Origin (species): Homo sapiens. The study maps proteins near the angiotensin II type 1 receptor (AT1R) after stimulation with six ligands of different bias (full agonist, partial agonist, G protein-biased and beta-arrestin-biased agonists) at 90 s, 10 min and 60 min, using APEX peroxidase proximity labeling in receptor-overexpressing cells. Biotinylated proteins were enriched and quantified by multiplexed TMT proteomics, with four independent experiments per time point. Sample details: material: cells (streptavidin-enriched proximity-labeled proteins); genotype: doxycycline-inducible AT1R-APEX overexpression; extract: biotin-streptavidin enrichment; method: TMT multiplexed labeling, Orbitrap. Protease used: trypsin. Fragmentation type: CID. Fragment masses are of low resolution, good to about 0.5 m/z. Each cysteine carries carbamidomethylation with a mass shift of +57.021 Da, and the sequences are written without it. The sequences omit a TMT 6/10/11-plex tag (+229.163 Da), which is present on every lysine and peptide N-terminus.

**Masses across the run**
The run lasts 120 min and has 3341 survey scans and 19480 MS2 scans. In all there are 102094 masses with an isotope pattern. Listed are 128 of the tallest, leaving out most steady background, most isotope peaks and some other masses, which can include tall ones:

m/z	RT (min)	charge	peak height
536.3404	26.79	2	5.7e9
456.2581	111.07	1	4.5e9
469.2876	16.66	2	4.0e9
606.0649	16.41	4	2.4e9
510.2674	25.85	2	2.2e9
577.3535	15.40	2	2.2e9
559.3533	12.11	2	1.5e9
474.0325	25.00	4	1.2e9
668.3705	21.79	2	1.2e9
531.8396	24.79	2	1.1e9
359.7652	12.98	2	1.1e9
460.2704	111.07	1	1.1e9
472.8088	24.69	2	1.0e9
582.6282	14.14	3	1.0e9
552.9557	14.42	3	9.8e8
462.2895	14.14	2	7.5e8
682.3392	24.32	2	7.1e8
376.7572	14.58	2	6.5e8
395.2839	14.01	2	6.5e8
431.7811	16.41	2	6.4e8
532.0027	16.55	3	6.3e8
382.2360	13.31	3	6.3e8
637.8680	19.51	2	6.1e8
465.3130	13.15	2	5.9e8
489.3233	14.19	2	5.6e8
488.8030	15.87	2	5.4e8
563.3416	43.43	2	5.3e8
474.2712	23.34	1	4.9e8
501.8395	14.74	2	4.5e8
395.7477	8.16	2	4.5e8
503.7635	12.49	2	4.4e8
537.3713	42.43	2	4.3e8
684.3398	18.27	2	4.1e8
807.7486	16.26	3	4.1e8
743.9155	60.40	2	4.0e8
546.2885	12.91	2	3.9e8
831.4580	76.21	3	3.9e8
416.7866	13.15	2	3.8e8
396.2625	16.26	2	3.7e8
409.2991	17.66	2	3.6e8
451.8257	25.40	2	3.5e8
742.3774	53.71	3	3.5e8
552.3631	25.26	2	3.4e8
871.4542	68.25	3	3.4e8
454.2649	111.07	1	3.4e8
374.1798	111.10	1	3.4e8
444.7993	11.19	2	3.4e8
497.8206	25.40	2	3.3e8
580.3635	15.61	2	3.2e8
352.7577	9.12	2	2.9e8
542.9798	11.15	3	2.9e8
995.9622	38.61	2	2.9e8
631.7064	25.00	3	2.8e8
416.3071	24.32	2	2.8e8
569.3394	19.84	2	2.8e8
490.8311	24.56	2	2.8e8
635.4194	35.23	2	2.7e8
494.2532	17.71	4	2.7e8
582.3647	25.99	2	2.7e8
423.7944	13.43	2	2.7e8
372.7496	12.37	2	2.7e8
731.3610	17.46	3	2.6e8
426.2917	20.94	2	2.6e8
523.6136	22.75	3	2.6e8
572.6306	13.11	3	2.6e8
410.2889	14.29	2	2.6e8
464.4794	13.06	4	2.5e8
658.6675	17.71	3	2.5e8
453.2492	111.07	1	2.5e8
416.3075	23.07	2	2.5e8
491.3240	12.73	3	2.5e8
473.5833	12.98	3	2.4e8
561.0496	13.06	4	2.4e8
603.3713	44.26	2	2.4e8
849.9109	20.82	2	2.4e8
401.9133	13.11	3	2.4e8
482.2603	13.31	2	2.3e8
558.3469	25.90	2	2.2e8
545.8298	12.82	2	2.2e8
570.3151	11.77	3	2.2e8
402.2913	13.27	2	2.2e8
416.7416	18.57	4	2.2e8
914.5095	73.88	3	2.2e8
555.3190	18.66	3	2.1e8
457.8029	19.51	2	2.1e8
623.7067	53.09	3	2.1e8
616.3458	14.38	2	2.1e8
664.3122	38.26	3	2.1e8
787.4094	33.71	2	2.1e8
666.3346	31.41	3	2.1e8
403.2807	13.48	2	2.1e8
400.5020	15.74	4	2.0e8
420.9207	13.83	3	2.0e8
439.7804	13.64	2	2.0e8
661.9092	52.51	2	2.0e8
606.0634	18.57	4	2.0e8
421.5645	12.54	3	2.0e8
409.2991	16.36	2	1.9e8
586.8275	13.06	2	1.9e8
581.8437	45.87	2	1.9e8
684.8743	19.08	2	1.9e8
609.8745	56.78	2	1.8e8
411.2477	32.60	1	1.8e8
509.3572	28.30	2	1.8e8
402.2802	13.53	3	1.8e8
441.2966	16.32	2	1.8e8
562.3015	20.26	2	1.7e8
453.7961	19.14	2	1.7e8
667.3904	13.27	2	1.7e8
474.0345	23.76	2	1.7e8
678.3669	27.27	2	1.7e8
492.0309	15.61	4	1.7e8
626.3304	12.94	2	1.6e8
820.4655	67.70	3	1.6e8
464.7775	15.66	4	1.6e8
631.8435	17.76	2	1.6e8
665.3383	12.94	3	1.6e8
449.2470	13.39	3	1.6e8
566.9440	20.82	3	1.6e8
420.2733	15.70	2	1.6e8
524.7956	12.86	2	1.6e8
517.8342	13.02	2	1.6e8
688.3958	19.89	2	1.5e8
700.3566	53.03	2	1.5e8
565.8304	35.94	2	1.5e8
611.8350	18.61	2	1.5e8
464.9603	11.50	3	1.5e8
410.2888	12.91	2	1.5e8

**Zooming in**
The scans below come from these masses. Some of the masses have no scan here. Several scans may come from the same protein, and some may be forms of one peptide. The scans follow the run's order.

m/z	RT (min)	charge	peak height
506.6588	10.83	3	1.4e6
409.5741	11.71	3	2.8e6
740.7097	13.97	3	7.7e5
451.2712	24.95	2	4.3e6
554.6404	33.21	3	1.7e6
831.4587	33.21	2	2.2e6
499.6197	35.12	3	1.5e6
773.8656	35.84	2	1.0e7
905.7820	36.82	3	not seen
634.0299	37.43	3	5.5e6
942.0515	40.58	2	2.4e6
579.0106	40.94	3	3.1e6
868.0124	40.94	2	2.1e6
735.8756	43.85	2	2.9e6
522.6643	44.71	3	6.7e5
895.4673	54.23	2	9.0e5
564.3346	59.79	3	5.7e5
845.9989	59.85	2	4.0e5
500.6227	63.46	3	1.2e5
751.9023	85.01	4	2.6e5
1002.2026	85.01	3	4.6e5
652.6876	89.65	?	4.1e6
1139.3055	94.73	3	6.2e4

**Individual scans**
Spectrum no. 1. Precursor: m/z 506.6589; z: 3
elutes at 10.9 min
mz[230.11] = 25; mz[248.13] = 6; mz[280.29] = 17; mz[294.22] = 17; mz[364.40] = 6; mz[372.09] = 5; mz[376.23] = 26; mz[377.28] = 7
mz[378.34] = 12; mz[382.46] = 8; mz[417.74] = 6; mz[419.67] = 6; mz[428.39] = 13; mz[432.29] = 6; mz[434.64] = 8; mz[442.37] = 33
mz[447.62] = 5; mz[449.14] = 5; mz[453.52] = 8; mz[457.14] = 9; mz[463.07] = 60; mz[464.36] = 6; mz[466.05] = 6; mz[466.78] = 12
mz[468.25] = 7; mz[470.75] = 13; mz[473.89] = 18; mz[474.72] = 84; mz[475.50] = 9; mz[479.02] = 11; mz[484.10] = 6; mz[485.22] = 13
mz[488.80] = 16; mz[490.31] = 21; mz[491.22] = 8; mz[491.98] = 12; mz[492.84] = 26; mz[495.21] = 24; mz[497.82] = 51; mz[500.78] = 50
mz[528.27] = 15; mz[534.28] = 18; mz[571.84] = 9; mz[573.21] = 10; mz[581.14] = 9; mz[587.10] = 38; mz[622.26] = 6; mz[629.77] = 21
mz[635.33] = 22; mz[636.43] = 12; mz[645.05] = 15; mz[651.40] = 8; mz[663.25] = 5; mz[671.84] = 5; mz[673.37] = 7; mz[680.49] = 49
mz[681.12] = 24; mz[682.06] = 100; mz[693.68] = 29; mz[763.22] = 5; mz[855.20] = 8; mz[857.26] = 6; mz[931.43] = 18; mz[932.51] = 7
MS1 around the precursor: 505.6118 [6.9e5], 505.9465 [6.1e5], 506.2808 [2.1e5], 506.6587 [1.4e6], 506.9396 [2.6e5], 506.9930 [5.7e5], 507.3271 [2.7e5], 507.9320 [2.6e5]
Best hit: KPAQTASK
Match confidence: 99%
Source protein: Adenomatous polyposis coli protein (APC, P25054)
Fragment assignments:
| m/z | ion |
|---|---|
| 376.23 | y(1) |
| 463.07 | y(2) |
| 534.28 | y(3) |
| 635.33 | y(4) |
| 382.46 | y(5)^2+ |
| 417.74 | y(6)^2+ |
| 931.43 | y(7) |
| 294.22 | b(1)^2+ |
| 378.34 | b(3)^2+ |
| 442.37 | b(4)^2+ |
| 492.84 | b(5)^2+ |
| 528.27 | b(6)^2+ |
| 571.84 | b(7)^2+ |
| 500.78 | precursor-H2O^3+ |
| 377.28 | y(1) M+1 |
| 636.43 | y(4) M+1 |
| 932.51 | y(7) M+1 |

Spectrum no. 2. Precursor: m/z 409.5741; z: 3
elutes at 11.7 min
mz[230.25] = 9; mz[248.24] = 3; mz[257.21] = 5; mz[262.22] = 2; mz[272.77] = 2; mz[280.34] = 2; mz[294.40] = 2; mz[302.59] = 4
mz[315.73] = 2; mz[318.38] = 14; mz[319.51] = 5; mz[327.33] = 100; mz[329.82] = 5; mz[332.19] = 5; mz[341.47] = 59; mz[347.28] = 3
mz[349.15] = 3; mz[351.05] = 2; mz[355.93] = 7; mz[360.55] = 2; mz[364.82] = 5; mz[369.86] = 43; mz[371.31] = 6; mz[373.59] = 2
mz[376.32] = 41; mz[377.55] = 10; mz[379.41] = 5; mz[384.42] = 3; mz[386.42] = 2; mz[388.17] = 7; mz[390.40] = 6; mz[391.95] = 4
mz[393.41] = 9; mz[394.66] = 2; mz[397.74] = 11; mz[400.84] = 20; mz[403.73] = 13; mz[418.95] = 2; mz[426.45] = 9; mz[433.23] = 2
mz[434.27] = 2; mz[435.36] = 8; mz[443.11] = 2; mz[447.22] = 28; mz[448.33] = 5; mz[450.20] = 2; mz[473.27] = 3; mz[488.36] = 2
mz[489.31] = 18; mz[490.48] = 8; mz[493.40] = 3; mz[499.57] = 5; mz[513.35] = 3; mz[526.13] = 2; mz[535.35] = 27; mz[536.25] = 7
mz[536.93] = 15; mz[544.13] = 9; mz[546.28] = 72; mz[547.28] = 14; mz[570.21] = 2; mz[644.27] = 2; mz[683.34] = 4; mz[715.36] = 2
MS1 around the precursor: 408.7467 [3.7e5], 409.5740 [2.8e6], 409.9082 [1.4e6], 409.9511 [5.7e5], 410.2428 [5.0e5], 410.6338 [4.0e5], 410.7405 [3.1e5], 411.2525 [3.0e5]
Best hit: CGPHGLK
Match confidence: 99%
Source protein: Tight junction protein 1 (TJP1, Q07157)
Fragment assignments:
| m/z | ion |
|---|---|
| 376.32 | y(1) |
| 489.31 | y(2) |
| 546.28 | y(3) |
| 683.34 | y(4) |
| 447.22 | b(2) |
| 544.13 | b(3) |
| 341.47 | b(4)^2+ |
| 369.86 | b(5)^2+ |
| 426.45 | b(6)^2+ |
| 403.73 | precursor-H2O^3+ |
| 448.33 | b(2) M+1 |
| 490.48 | y(2) M+1 |
| 547.28 | y(3) M+1 |

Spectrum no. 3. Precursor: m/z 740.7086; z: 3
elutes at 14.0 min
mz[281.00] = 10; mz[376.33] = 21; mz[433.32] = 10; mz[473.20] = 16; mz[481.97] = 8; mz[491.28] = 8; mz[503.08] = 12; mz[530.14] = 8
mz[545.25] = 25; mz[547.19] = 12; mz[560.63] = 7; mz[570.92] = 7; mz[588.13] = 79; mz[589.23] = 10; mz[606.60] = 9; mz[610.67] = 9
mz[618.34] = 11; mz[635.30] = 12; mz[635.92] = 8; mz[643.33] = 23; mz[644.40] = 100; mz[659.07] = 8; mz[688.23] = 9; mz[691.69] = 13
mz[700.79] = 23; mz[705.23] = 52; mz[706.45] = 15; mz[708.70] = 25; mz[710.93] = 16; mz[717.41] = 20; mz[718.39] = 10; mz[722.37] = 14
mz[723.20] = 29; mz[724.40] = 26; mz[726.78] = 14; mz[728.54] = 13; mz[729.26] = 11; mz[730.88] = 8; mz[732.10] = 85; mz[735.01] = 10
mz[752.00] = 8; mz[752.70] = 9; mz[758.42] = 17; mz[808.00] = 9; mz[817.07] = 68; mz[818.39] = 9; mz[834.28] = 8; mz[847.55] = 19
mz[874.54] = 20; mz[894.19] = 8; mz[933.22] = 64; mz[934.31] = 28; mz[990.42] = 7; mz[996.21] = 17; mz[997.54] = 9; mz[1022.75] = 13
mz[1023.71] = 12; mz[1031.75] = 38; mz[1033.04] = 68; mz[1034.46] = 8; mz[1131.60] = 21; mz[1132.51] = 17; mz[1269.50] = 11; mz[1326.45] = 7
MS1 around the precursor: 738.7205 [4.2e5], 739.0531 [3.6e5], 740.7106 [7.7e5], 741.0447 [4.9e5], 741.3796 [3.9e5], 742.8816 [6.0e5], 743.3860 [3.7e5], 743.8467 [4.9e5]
Best hit: NEDETDRPSLESANGK
Match confidence: 99%
Source protein: ADP-ribosylation factor-like protein 13B (ARL13B, Q3SXY8)
Fragment assignments:
| m/z | ion |
|---|---|
| 376.33 | y(1) |
| 433.32 | y(2) |
| 547.19 | y(3) |
| 618.34 | y(4) |
| 705.23 | y(5) |
| 834.28 | y(6) |
| 1034.46 | y(8) |
| 1131.60 | y(9) |
| 644.40 | y(10)^2+ |
| 752.70 | y(12)^2+ |
| 817.07 | y(13)^2+ |
| 874.54 | y(14)^2+ |
| 473.20 | b(2) |
| 588.13 | b(3) |
| 717.41 | b(4) |
| 818.39 | b(5) |
| 933.22 | b(6) |
| 758.42 | b(11)^2+ |
| 894.19 | b(14)^2+ |
| 545.25 | b(7)^2+ or y(13)^3+ |
| 735.01 | precursor-H2O^3+ |
| 589.23 | b(3) M+1 |
| 718.39 | b(4) M+1 |
| 934.31 | b(6) M+1 |
| 1132.51 | y(9) M+1 |

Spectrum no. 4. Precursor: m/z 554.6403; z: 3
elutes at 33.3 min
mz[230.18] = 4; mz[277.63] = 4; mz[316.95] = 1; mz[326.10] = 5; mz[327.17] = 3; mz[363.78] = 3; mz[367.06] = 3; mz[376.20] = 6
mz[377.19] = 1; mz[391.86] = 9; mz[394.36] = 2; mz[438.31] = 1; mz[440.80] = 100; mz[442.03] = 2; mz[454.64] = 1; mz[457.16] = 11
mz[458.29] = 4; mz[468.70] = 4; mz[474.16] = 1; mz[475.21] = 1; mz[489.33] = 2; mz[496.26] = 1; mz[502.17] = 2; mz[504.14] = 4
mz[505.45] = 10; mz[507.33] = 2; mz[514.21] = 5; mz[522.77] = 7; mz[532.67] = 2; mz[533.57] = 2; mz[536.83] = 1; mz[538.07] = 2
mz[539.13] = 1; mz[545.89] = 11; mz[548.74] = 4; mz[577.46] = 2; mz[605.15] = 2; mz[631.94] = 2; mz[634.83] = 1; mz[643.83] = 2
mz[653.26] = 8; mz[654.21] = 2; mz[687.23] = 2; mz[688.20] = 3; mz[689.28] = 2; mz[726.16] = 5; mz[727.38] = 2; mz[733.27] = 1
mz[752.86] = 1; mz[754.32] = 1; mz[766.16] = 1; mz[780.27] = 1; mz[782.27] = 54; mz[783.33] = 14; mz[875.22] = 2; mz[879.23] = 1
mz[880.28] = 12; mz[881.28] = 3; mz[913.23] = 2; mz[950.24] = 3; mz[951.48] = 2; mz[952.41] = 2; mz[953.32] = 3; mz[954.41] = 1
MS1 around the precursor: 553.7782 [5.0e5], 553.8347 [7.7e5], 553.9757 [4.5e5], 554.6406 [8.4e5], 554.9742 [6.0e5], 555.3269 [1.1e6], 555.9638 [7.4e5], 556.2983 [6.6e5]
Best hit: QVPVEPGPDPELR
Match confidence: 99%
Source protein: Reduced folate transporter (SLC19A1, P41440)
Fragment assignments:
| m/z | ion |
|---|---|
| 514.21 | y(4) |
| 726.16 | y(6) |
| 363.78 | y(6)^2+ |
| 880.28 | y(8) |
| 440.80 | y(8)^2+ |
| 505.45 | y(9)^2+ |
| 457.16 | b(2) |
| 653.26 | b(4) |
| 782.27 | b(5) |
| 468.70 | b(7)^2+ |
| 545.89 | y(10)-H2O^2+ |
| 391.86 | y(7)^2+ or b(5)^2+ |
| 458.29 | b(2) M+1 |
| 654.21 | b(4) M+1 |
| 881.28 | y(8) M+1 |

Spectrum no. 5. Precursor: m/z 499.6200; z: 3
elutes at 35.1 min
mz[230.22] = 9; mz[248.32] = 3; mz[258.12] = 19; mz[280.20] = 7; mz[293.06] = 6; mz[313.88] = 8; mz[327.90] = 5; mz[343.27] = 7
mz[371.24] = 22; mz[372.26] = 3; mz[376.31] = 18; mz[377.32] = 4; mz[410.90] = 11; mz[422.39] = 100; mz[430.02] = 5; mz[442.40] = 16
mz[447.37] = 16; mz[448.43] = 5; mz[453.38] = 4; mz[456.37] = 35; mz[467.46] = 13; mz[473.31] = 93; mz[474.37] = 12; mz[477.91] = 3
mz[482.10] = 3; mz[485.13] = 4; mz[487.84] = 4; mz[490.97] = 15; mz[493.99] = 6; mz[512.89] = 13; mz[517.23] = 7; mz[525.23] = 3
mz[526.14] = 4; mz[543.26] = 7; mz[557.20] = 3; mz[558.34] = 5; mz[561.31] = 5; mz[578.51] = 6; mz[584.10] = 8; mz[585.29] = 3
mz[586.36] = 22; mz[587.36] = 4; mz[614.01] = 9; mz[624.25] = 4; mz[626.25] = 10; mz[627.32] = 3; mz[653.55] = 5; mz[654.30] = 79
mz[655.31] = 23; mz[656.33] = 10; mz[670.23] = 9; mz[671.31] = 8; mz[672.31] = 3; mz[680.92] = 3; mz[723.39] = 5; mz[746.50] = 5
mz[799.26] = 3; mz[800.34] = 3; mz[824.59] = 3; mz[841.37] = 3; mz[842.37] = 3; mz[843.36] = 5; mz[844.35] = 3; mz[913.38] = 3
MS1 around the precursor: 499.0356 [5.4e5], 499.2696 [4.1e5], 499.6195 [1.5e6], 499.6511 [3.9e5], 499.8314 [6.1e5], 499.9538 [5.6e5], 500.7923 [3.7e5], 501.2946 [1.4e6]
Best hit: TWHPCLPK
Match confidence: 99%
Source protein: Phospholipid scramblase 1 (PLSCR1, O15162)
Fragment assignments:
| m/z | ion |
|---|---|
| 473.31 | y(2) |
| 586.36 | y(3) |
| 746.50 | y(4) |
| 843.36 | y(5) |
| 422.39 | y(5)^2+ |
| 490.97 | y(6)^2+ |
| 584.10 | y(7)^2+ |
| 517.23 | b(2) |
| 654.30 | b(3) |
| 456.37 | b(5)^2+ |
| 512.89 | b(6)^2+ |
| 561.31 | b(7)^2+ |
| 447.37 | b(5)-H2O^2+ |
| 626.25 | a(3) |
| 376.31 | y(1) or b(4)^2+ |
| 474.37 | y(2) M+1 |
| 587.36 | y(3) M+1 |
| 655.31 | b(3) M+1 |
| 844.35 | y(5) M+1 |

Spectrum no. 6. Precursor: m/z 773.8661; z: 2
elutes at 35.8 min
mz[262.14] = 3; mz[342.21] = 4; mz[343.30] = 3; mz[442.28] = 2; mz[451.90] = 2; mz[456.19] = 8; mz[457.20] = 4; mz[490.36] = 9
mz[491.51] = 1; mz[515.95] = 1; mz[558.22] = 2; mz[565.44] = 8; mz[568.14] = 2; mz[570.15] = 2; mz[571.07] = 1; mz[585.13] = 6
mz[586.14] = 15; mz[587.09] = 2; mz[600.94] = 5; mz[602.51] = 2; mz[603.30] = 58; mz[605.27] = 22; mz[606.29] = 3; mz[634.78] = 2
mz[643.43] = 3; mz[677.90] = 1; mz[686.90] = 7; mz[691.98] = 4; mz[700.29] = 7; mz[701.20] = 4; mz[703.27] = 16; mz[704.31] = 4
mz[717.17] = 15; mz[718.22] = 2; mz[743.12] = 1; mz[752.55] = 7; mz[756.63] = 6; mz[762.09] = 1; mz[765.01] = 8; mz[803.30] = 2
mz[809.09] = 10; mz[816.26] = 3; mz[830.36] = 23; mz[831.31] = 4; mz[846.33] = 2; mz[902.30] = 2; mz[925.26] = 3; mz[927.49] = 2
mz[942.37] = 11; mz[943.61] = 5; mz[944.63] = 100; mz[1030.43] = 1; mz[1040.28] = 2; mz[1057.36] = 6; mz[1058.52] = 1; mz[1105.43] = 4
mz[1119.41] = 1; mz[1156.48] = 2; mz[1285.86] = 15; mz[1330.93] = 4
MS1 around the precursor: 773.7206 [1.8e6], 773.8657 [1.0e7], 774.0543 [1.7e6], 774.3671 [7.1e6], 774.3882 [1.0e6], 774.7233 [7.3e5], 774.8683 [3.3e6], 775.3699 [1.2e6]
Best hit: IFDPQNPDENE
Match confidence: 99%
Source protein: Crk-like protein (CRKL, P46109)
Fragment assignments:
| m/z | ion |
|---|---|
| 262.14 | y(2) |
| 603.30 | y(5) |
| 717.17 | y(6) |
| 942.37 | y(8) |
| 1057.36 | y(9) |
| 490.36 | b(2) |
| 605.27 | b(3) |
| 830.36 | b(5) |
| 944.63 | b(6) |
| 1156.48 | b(8) |
| 1285.86 | b(9) |
| 585.13 | y(5)-H2O |
| 586.14 | y(5)-NH3 |
| 700.29 | y(6)-NH3 |
| 925.26 | y(8)-NH3 |
| 927.49 | b(6)-NH3 |
| 765.01 | precursor-H2O^2+ |
| 491.51 | b(2) M+1 |
| 587.09 | y(5)-NH3 M+1 |
| 606.29 | b(3) M+1 |
| 701.20 | y(6)-NH3 M+1 |
| 718.22 | y(6) M+1 |
| 831.31 | b(5) M+1 |
| 1058.52 | y(9) M+1 |

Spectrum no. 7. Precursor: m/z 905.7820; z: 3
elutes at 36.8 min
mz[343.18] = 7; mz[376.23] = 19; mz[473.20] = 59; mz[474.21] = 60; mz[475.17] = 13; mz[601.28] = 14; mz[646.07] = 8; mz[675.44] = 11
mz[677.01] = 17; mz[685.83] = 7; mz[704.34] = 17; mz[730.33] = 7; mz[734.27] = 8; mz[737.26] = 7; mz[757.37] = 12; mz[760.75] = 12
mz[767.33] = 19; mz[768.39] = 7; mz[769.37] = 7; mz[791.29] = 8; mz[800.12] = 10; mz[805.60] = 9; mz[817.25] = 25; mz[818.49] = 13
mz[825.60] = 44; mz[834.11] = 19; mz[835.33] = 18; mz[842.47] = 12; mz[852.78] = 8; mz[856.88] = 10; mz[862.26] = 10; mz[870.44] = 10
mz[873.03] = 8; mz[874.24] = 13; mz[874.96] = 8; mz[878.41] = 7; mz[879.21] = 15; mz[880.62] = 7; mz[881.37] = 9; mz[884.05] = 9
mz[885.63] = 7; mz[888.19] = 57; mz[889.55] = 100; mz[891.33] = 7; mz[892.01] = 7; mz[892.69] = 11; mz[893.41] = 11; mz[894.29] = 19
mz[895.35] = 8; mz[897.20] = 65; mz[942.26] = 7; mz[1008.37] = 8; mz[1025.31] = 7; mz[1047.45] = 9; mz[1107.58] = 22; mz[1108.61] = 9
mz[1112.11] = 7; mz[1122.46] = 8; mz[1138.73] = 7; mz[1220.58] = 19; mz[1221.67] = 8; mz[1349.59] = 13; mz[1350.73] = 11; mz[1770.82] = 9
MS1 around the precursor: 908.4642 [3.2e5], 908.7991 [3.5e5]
Best hit: IMPPVQENDN[Deamidated]GNETESEQPK
Match confidence: 50%
Alternatives: IMPPVQENDNGNETESEQPK with an M+1 precursor - 25%; IMPPVQENDNGN[Deamidated]ETESEQPK - 10%
Source protein: Adenomatous polyposis coli protein (APC, P25054)
Fragment assignments for the first candidate:
| m/z | ion |
|---|---|
| 376.23 | y(1) |
| 473.20 | y(2) |
| 601.28 | y(3) |
| 730.33 | y(4) |
| 817.25 | y(5) |
| 1047.45 | y(7) |
| 343.18 | b(1) |
| 474.21 | b(2) |
| 767.33 | b(5) |
| 885.63 | b(14)^2+ |
| 1122.46 | b(18)^2+ |
| 878.41 | b(6)-NH3 |
| 704.34 | b(11)-H2O^2+ |
| 825.60 | b(13)-H2O^2+ |
| 475.17 | b(2) M+1 |
| 768.39 | b(5) M+1 |

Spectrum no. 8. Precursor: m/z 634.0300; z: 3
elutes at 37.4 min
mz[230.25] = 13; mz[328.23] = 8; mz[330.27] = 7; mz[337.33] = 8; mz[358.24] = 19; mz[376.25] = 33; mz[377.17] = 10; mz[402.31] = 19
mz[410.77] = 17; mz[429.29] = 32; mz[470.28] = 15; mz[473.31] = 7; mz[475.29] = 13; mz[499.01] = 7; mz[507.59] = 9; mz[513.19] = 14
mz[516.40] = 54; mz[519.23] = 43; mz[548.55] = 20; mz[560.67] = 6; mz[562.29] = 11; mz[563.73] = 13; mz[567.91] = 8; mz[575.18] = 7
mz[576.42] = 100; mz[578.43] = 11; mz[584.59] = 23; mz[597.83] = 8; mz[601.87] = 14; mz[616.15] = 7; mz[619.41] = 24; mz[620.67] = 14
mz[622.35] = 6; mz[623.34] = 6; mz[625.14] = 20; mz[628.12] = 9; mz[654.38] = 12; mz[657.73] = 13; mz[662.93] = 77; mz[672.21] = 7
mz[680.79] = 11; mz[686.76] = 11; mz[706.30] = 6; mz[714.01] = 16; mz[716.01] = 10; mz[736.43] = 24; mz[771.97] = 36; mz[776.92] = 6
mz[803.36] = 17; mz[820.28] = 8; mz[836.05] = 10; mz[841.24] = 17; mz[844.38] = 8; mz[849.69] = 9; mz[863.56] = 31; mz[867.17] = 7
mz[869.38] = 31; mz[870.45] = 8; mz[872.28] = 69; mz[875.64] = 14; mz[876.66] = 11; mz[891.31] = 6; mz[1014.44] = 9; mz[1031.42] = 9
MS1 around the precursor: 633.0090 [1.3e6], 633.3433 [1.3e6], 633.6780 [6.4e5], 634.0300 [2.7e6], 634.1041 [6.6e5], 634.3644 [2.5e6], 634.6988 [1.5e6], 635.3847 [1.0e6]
Best hit: QAFPPVPNPPRPPTR
Match confidence: 99%
Source protein: Beta-arrestin-2 (ARRB2, P32121)
Fragment assignments:
| m/z | ion |
|---|---|
| 470.28 | y(4) |
| 410.77 | y(7)^2+ |
| 516.40 | y(9)^2+ |
| 662.93 | y(12)^2+ |
| 736.43 | y(13)^2+ |
| 771.97 | y(14)^2+ |
| 358.24 | b(1) |
| 429.29 | b(2) |
| 576.42 | b(3) |
| 869.38 | b(6) |
| 716.01 | b(11)^2+ |
| 863.56 | b(14)^2+ |
| 330.27 | a(1) |
| 628.12 | precursor-H2O^3+ |
| 870.45 | b(6) M+1 |

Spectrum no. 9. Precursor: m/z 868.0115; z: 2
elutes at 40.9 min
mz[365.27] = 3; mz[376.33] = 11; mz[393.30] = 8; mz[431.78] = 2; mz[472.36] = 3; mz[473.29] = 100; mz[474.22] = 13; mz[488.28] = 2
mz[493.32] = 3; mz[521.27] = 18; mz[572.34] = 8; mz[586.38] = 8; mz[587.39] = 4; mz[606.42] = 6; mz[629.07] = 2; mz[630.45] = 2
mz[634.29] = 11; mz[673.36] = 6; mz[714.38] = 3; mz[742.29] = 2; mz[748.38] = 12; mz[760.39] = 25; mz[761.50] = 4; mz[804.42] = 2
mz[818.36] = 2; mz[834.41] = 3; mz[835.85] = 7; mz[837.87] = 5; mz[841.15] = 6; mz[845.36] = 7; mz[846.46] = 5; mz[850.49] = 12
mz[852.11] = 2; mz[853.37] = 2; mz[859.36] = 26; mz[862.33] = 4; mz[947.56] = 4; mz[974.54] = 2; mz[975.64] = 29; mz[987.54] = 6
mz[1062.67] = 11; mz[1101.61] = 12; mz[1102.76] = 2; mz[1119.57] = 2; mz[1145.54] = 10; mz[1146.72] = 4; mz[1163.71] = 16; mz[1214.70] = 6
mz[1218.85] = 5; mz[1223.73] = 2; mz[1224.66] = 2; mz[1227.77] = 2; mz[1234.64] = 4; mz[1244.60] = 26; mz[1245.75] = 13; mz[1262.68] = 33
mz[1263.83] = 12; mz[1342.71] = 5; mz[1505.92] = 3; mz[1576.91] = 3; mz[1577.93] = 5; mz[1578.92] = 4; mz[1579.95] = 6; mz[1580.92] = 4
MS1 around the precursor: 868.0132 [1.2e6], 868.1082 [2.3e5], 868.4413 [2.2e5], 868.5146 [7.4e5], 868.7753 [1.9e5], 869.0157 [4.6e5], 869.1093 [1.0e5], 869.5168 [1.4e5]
Best hit: YQINNISTVPK
Match confidence: 99%
Source protein: Tight junction protein 1 (TJP1, Q07157)
Fragment assignments:
| m/z | ion |
|---|---|
| 376.33 | y(1) |
| 473.29 | y(2) |
| 572.34 | y(3) |
| 673.36 | y(4) |
| 760.39 | y(5) |
| 987.54 | y(7) |
| 1101.61 | y(8) |
| 1214.70 | y(9) |
| 393.30 | b(1) |
| 521.27 | b(2) |
| 634.29 | b(3) |
| 748.38 | b(4) |
| 862.33 | b(5) |
| 975.64 | b(6) |
| 1062.67 | b(7) |
| 1163.71 | b(8) |
| 1262.68 | b(9) |
| 845.36 | b(5)-NH3 |
| 1145.54 | b(8)-H2O |
| 1244.60 | b(9)-H2O |
| 365.27 | a(1) |
| 493.32 | a(2) |
| 606.42 | a(3) |
| 834.41 | a(5) |
| 947.56 | a(6) |
| 1234.64 | a(9) |
| 474.22 | y(2) M+1 |
| 761.50 | y(5) M+1 |
| 1102.76 | y(8) M+1 |
| 1245.75 | b(9)-H2O M+1 |
| 1263.83 | b(9) M+1 |

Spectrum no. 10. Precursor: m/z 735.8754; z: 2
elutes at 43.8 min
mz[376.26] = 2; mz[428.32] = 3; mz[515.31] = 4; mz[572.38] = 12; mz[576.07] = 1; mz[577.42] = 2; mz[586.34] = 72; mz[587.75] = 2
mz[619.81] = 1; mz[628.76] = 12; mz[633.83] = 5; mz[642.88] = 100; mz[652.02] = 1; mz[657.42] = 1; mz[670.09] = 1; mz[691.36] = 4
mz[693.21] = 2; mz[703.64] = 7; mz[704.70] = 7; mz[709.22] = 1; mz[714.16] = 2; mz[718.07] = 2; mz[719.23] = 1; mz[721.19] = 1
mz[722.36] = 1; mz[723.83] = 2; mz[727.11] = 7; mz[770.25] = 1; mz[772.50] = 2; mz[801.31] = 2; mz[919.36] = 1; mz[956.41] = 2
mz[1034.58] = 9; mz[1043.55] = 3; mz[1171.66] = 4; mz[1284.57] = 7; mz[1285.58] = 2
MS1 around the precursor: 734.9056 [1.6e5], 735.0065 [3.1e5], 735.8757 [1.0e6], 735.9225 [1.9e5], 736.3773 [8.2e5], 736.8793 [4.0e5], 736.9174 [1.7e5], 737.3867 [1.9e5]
Best hit: IGDQEFDHLPA
Match confidence: 99%
Source protein: Crk-like protein (CRKL, P46109)
Fragment assignments:
| m/z | ion |
|---|---|
| 515.31 | b(3) |
| 772.50 | b(5) |
| 1034.58 | b(7) |
| 1171.66 | b(8) |
| 586.34 | b(8)^2+ |
| 1284.57 | b(9) |
| 642.88 | b(9)^2+ |
| 691.36 | b(10)^2+ |
| 727.11 | precursor-H2O^2+ |
| 1285.58 | b(9) M+1 |

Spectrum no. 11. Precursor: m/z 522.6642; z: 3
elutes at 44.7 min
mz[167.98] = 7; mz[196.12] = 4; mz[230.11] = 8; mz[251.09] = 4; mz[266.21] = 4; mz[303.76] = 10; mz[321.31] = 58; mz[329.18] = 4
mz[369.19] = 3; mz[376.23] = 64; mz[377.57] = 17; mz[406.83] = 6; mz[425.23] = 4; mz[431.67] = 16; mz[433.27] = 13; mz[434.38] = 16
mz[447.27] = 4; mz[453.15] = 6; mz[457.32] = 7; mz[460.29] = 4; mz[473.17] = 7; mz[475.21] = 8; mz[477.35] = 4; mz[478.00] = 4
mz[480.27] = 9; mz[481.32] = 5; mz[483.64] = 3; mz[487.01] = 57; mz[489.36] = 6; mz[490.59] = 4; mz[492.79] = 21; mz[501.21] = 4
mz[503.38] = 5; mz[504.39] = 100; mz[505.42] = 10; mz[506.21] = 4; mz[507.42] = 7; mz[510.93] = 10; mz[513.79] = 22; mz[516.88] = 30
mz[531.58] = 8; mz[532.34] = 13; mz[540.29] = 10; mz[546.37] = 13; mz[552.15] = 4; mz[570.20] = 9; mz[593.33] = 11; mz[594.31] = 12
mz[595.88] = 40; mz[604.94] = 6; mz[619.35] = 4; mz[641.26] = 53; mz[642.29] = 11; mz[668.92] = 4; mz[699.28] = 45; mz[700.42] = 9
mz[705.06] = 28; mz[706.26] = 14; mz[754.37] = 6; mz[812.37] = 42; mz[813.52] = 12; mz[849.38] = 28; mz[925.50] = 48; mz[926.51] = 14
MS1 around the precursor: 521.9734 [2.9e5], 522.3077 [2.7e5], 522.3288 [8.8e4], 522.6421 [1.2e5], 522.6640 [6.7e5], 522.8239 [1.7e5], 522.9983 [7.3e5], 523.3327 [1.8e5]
Best hit: VAGIELLHQK
Match confidence: 99%
Source protein: Claudin domain-containing protein 1 (CLDND1, Q9NY35)
Fragment assignments:
| m/z | ion |
|---|---|
| 376.23 | y(1) |
| 504.39 | y(2) |
| 641.26 | y(3) |
| 321.31 | y(3)^2+ |
| 754.37 | y(4) |
| 377.57 | y(4)^2+ |
| 434.38 | y(5)^2+ |
| 619.35 | y(9)^2+ |
| 329.18 | b(1) |
| 457.32 | b(3) |
| 570.20 | b(4) |
| 699.28 | b(5) |
| 812.37 | b(6) |
| 925.50 | b(7) |
| 595.88 | b(9)^2+ |
| 546.37 | y(7)-H2O^2+ |
| 516.88 | precursor-H2O^3+ |
| 505.42 | y(2) M+1 |
| 642.29 | y(3) M+1 |
| 700.42 | b(5) M+1 |
| 813.52 | b(6) M+1 |
| 926.51 | b(7) M+1 |

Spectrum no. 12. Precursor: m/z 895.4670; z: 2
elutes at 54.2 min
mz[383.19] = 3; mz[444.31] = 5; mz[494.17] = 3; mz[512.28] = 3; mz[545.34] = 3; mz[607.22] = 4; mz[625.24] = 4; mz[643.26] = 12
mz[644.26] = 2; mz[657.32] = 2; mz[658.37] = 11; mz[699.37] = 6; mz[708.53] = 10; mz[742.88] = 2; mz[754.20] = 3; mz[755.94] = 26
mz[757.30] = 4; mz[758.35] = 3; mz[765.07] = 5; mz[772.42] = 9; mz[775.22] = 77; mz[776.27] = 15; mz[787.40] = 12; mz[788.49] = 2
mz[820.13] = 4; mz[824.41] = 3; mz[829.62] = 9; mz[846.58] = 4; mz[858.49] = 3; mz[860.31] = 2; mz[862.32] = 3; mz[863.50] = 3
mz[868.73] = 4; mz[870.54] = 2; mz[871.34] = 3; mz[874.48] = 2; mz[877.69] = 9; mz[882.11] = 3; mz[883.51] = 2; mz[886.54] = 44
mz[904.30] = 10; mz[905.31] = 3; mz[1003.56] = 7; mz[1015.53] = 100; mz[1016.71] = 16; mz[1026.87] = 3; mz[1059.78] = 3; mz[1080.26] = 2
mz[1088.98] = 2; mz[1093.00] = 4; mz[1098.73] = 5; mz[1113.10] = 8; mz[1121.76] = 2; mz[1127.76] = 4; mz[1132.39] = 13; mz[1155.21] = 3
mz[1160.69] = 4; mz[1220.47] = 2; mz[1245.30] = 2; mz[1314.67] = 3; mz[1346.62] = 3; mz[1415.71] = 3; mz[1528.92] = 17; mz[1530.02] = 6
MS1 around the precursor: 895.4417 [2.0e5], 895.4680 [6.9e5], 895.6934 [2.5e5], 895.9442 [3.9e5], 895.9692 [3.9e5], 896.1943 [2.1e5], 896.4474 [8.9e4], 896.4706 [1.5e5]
Best hit: TITLEVEPSDTIEN
Match confidence: 99%
Source protein: Ubiquitin-ribosomal protein eS31 fusion protein (RPS27A, P62979) (or a close relative)
Fragment assignments:
| m/z | ion |
|---|---|
| 775.22 | y(7) |
| 904.30 | y(8) |
| 1003.56 | y(9) |
| 1132.39 | y(10) |
| 1346.62 | y(12) |
| 444.31 | b(2) |
| 545.34 | b(3) |
| 658.37 | b(4) |
| 787.40 | b(5) |
| 1015.53 | b(7) |
| 1314.67 | b(10) |
| 1415.71 | b(11) |
| 1528.92 | b(12) |
| 757.30 | y(7)-H2O |
| 858.49 | a(6) |
| 776.27 | y(7) M+1 |
| 788.49 | b(5) M+1 |
| 905.31 | y(8) M+1 |
| 1016.71 | b(7) M+1 |
| 1530.02 | b(12) M+1 |

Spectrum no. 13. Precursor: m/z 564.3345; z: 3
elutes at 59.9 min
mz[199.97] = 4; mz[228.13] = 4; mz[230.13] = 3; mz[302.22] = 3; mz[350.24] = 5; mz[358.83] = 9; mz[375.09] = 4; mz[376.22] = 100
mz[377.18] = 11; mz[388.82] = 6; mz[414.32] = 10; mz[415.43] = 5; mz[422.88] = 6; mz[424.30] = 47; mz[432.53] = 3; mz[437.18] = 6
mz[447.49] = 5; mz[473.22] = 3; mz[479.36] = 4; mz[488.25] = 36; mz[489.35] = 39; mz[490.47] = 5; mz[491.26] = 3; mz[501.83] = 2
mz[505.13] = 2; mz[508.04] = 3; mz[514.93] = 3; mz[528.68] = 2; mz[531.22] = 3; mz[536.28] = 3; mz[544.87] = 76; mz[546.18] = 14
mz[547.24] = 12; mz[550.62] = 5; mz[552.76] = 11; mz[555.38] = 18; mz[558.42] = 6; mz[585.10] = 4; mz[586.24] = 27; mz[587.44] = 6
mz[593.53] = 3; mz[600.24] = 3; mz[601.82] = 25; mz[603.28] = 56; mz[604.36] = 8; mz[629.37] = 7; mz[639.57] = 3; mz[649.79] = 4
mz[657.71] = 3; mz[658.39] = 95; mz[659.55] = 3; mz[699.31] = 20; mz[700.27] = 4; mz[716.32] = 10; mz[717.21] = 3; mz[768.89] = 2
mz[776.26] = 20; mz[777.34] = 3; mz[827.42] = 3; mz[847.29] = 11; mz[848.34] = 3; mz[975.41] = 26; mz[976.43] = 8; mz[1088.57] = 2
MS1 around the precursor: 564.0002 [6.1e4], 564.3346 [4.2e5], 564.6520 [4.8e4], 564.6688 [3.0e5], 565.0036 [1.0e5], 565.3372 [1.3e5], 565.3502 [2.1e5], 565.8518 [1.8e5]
Best hit: LNGDFAQLNLK
Match confidence: 99%
Source protein: Cadherin-2 (CDH2, P19022)
Fragment assignments:
| m/z | ion |
|---|---|
| 376.22 | y(1) |
| 489.35 | y(2) |
| 603.28 | y(3) |
| 716.32 | y(4) |
| 358.83 | y(4)^2+ |
| 422.88 | y(5)^2+ |
| 629.37 | b(4) |
| 776.26 | b(5) |
| 388.82 | b(5)^2+ |
| 847.29 | b(6) |
| 424.30 | b(6)^2+ |
| 975.41 | b(7) |
| 488.25 | b(7)^2+ |
| 1088.57 | b(8) |
| 544.87 | b(8)^2+ |
| 601.82 | b(9)^2+ |
| 658.39 | b(10)^2+ |
| 586.24 | y(3)-NH3 |
| 699.31 | y(4)-NH3 |
| 377.18 | y(1) M+1 |
| 490.47 | y(2) M+1 |
| 604.36 | y(3) M+1 |
| 700.27 | y(4)-NH3 M+1 |
| 717.21 | y(4) M+1 |
| 777.34 | b(5) M+1 |
| 848.34 | b(6) M+1 |
| 976.43 | b(7) M+1 |

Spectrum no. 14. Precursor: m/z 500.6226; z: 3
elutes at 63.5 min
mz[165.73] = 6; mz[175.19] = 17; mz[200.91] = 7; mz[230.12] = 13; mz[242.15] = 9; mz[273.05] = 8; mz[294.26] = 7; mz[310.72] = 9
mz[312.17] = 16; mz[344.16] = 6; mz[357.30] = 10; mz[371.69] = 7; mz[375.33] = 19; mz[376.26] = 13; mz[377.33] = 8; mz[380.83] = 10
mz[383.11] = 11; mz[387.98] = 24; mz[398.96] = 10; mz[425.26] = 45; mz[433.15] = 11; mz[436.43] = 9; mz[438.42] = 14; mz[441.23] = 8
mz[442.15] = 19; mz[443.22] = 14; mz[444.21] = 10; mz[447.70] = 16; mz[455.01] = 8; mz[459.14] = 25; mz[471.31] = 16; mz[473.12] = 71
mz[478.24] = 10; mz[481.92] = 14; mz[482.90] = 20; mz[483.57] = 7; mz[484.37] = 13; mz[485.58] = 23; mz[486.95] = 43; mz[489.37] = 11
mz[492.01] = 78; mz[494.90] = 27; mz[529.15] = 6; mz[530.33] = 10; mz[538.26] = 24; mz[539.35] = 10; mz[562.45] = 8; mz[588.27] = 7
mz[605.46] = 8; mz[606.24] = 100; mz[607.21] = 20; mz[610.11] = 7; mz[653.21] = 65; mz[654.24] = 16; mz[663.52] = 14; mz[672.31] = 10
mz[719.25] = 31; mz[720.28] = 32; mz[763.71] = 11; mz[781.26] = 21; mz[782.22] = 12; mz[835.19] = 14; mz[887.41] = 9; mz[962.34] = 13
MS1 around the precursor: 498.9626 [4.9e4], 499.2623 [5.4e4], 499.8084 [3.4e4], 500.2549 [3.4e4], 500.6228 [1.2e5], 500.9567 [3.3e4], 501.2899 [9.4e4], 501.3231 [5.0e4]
Best hit: AASFLQDLIHR
Match confidence: 99%
Source protein: Metal cation symporter ZIP14 (SLC39A14, Q15043)
Fragment assignments:
| m/z | ion |
|---|---|
| 175.19 | y(1) |
| 312.17 | y(2) |
| 425.26 | y(3) |
| 538.26 | y(4) |
| 653.21 | y(5) |
| 781.26 | y(6) |
| 447.70 | y(7)^2+ |
| 459.14 | b(3) |
| 606.24 | b(4) |
| 719.25 | b(5) |
| 962.34 | b(7) |
| 481.92 | b(7)^2+ |
| 663.52 | b(10)^2+ |
| 441.23 | b(3)-H2O |
| 588.27 | b(4)-H2O |
| 529.15 | b(8)-H2O^2+ |
| 273.05 | a(1) |
| 344.16 | a(2) |
| 494.90 | precursor-H2O^3+ |
| 539.35 | y(4) M+1 |
| 607.21 | b(4) M+1 |
| 654.24 | y(5) M+1 |
| 782.22 | y(6) M+1 |

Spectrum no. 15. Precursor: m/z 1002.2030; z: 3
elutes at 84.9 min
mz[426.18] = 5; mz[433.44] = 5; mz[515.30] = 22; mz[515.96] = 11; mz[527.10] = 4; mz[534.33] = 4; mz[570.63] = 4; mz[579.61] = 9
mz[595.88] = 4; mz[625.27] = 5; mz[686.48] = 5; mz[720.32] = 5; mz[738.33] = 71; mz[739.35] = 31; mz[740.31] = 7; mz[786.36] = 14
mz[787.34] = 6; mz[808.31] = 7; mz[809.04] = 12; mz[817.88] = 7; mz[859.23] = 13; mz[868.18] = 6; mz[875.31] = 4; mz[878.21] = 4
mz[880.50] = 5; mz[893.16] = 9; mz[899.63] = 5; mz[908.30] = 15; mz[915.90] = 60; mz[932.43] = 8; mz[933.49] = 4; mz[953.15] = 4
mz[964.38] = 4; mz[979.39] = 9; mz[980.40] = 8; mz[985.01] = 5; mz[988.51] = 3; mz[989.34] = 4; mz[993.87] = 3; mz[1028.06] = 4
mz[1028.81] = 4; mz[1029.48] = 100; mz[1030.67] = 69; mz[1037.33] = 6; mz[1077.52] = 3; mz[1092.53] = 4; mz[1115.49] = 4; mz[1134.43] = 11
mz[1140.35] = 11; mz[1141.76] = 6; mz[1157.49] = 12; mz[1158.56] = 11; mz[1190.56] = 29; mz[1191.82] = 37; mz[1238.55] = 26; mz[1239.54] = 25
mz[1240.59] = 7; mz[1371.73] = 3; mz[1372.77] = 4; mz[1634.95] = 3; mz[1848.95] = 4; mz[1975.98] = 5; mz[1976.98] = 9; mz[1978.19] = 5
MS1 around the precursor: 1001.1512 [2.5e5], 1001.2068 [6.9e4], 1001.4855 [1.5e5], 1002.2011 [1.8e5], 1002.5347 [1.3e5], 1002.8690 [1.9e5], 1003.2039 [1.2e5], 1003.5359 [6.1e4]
Best hit: FFTIPQNLPCSVTLQPGPEDTGK
Match confidence: 99%
Source protein: Beta-arrestin-2 (ARRB2, P32121)
Fragment assignments:
| m/z | ion |
|---|---|
| 534.33 | y(3) |
| 875.31 | y(6) |
| 932.43 | y(7) |
| 1029.48 | y(8) |
| 515.30 | y(8)^2+ |
| 1157.49 | y(9) |
| 579.61 | y(9)^2+ |
| 1371.73 | y(11) |
| 686.48 | y(11)^2+ |
| 908.30 | y(15)^2+ |
| 964.38 | y(16)^2+ |
| 1134.43 | y(19)^2+ |
| 625.27 | b(3) |
| 738.33 | b(4) |
| 1077.52 | b(7) |
| 817.88 | b(12)^2+ |
| 1975.98 | b(15) |
| 988.51 | b(15)^2+ |
| 720.32 | b(4)-H2O |
| 808.31 | b(12)-H2O^2+ |
| 915.90 | b(14)-H2O^2+ |
| 979.39 | b(15)-H2O^2+ |
| 1028.06 | b(16)-H2O^2+ |
| 859.23 | y(14)^2+ or b(13)-H2O^2+ |
| 1190.56 | b(8) or y(20)^2+ |
| 739.35 | b(4) M+1 |
| 933.49 | y(7) M+1 |
| 1030.67 | y(8) M+1 |
| 1158.56 | y(9) M+1 |

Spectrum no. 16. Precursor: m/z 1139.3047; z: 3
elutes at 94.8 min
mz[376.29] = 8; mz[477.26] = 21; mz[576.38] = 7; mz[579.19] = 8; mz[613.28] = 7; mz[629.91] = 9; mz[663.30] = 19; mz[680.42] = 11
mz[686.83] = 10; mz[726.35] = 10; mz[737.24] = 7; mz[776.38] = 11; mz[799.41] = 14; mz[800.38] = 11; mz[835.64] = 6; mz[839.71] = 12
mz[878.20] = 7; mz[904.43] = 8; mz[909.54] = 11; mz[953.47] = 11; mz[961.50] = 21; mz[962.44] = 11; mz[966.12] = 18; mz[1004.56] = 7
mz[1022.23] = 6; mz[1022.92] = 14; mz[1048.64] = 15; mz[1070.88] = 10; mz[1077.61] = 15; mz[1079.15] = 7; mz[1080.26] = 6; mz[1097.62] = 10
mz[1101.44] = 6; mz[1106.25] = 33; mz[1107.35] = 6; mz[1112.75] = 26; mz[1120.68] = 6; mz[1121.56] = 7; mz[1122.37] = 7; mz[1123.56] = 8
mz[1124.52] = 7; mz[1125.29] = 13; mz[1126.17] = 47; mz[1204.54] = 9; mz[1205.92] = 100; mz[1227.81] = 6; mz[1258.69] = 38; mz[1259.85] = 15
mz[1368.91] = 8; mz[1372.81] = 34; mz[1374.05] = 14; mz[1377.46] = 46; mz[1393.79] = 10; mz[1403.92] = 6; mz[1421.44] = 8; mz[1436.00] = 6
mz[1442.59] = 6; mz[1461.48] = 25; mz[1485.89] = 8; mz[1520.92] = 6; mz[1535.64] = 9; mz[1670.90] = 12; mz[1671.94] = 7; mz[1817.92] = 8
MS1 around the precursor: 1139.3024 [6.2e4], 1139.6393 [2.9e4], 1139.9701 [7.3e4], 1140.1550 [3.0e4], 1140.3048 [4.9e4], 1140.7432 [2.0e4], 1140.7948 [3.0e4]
Best hit: YSVTGPGADQPPTGIFIINPISGQLSVTK
Match confidence: 99%
Source protein: Cadherin-2 (CDH2, P19022)
Fragment assignments:
| m/z | ion |
|---|---|
| 376.29 | y(1) |
| 477.26 | y(2) |
| 576.38 | y(3) |
| 663.30 | y(4) |
| 776.38 | y(5) |
| 904.43 | y(6) |
| 961.50 | y(7) |
| 1048.64 | y(8) |
| 1258.69 | y(10) |
| 629.91 | y(10)^2+ |
| 1372.81 | y(11) |
| 686.83 | y(11)^2+ |
| 1485.89 | y(12) |
| 1106.25 | y(19)^2+ |
| 1227.81 | y(21)^2+ |
| 579.19 | b(3) |
| 680.42 | b(4) |
| 737.24 | b(5) |
| 1077.61 | b(9) |
| 1205.92 | b(10) |
| 1670.90 | b(15) |
| 1817.92 | b(16) |
| 909.54 | b(16)^2+ |
| 966.12 | b(17)^2+ |
| 1022.92 | b(18)^2+ |
| 1377.46 | b(25)^2+ |
| 1520.92 | b(28)^2+ |
| 1070.88 | b(19)-H2O^2+ |
| 1461.48 | b(27)-H2O^2+ |
| 1097.62 | y(19)-NH3^2+ or y(19)-H2O^2+ |
| 1259.85 | y(10) M+1 |
| 1671.94 | b(15) M+1 |

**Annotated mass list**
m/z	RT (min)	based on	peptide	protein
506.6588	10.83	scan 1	KPAQTASK	APC
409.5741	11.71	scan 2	CGPHGLK	TJP1
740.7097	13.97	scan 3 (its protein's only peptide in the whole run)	NEDETDRPSLESANGK	ARL13B (rests on one peptide)
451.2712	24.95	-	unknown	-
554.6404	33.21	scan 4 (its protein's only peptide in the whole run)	QVPVEPGPDPELR	SLC19A1 (rests on one peptide)
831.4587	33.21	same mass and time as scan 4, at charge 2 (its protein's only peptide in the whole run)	QVPVEPGPDPELR	SLC19A1 (rests on one peptide)
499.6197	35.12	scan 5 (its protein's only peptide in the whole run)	TWHPCLPK	PLSCR1 (rests on one peptide)
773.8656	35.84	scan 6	IFDPQNPDENE	CRKL
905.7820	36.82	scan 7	IMPPVQENDN[Deamidated]GNETESEQPK (uncertain)	APC
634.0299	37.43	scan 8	QAFPPVPNPPRPPTR	ARRB2
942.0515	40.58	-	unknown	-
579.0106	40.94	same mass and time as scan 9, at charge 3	YQINNISTVPK	TJP1
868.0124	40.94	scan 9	YQINNISTVPK	TJP1
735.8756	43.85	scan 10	IGDQEFDHLPA	CRKL
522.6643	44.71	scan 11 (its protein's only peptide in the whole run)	VAGIELLHQK	CLDND1 (rests on one peptide)
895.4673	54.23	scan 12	TITLEVEPSDTIEN	RPS27A (or a close relative)
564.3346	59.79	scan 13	LNGDFAQLNLK	CDH2
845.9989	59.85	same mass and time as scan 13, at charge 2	LNGDFAQLNLK	CDH2
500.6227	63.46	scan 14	AASFLQDLIHR	SLC39A14
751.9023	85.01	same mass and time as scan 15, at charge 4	FFTIPQNLPCSVTLQPGPEDTGK	ARRB2
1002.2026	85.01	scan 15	FFTIPQNLPCSVTLQPGPEDTGK	ARRB2
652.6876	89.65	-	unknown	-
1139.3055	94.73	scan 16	YSVTGPGADQPPTGIFIINPISGQLSVTK	CDH2

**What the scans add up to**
- Scans 1 and 7: 2 peptides of Adenomatous polyposis coli protein (APC, P25054). These scans cover residues 1524-1543 and 1593-1600 of its 2843 residues.
- Scans 2 and 9: 2 peptides of Tight junction protein 1 (TJP1, Q07157). These scans cover residues 1602-1612 and 1700-1706 of its 1748 residues.
- Scans 6 and 10: 2 peptides of Crk-like protein (CRKL, P46109). These scans cover residues 73-83 and 293-303 of its 303 residues.
- Scans 8 and 15: 2 peptides of Beta-arrestin-2 (ARRB2, P32121). These scans cover residues 86-100 and 117-139 of its 409 residues.
- Scans 13 and 16: 2 peptides of Cadherin-2 (CDH2, P19022). These scans cover residues 195-223 and 657-667 of its 906 residues.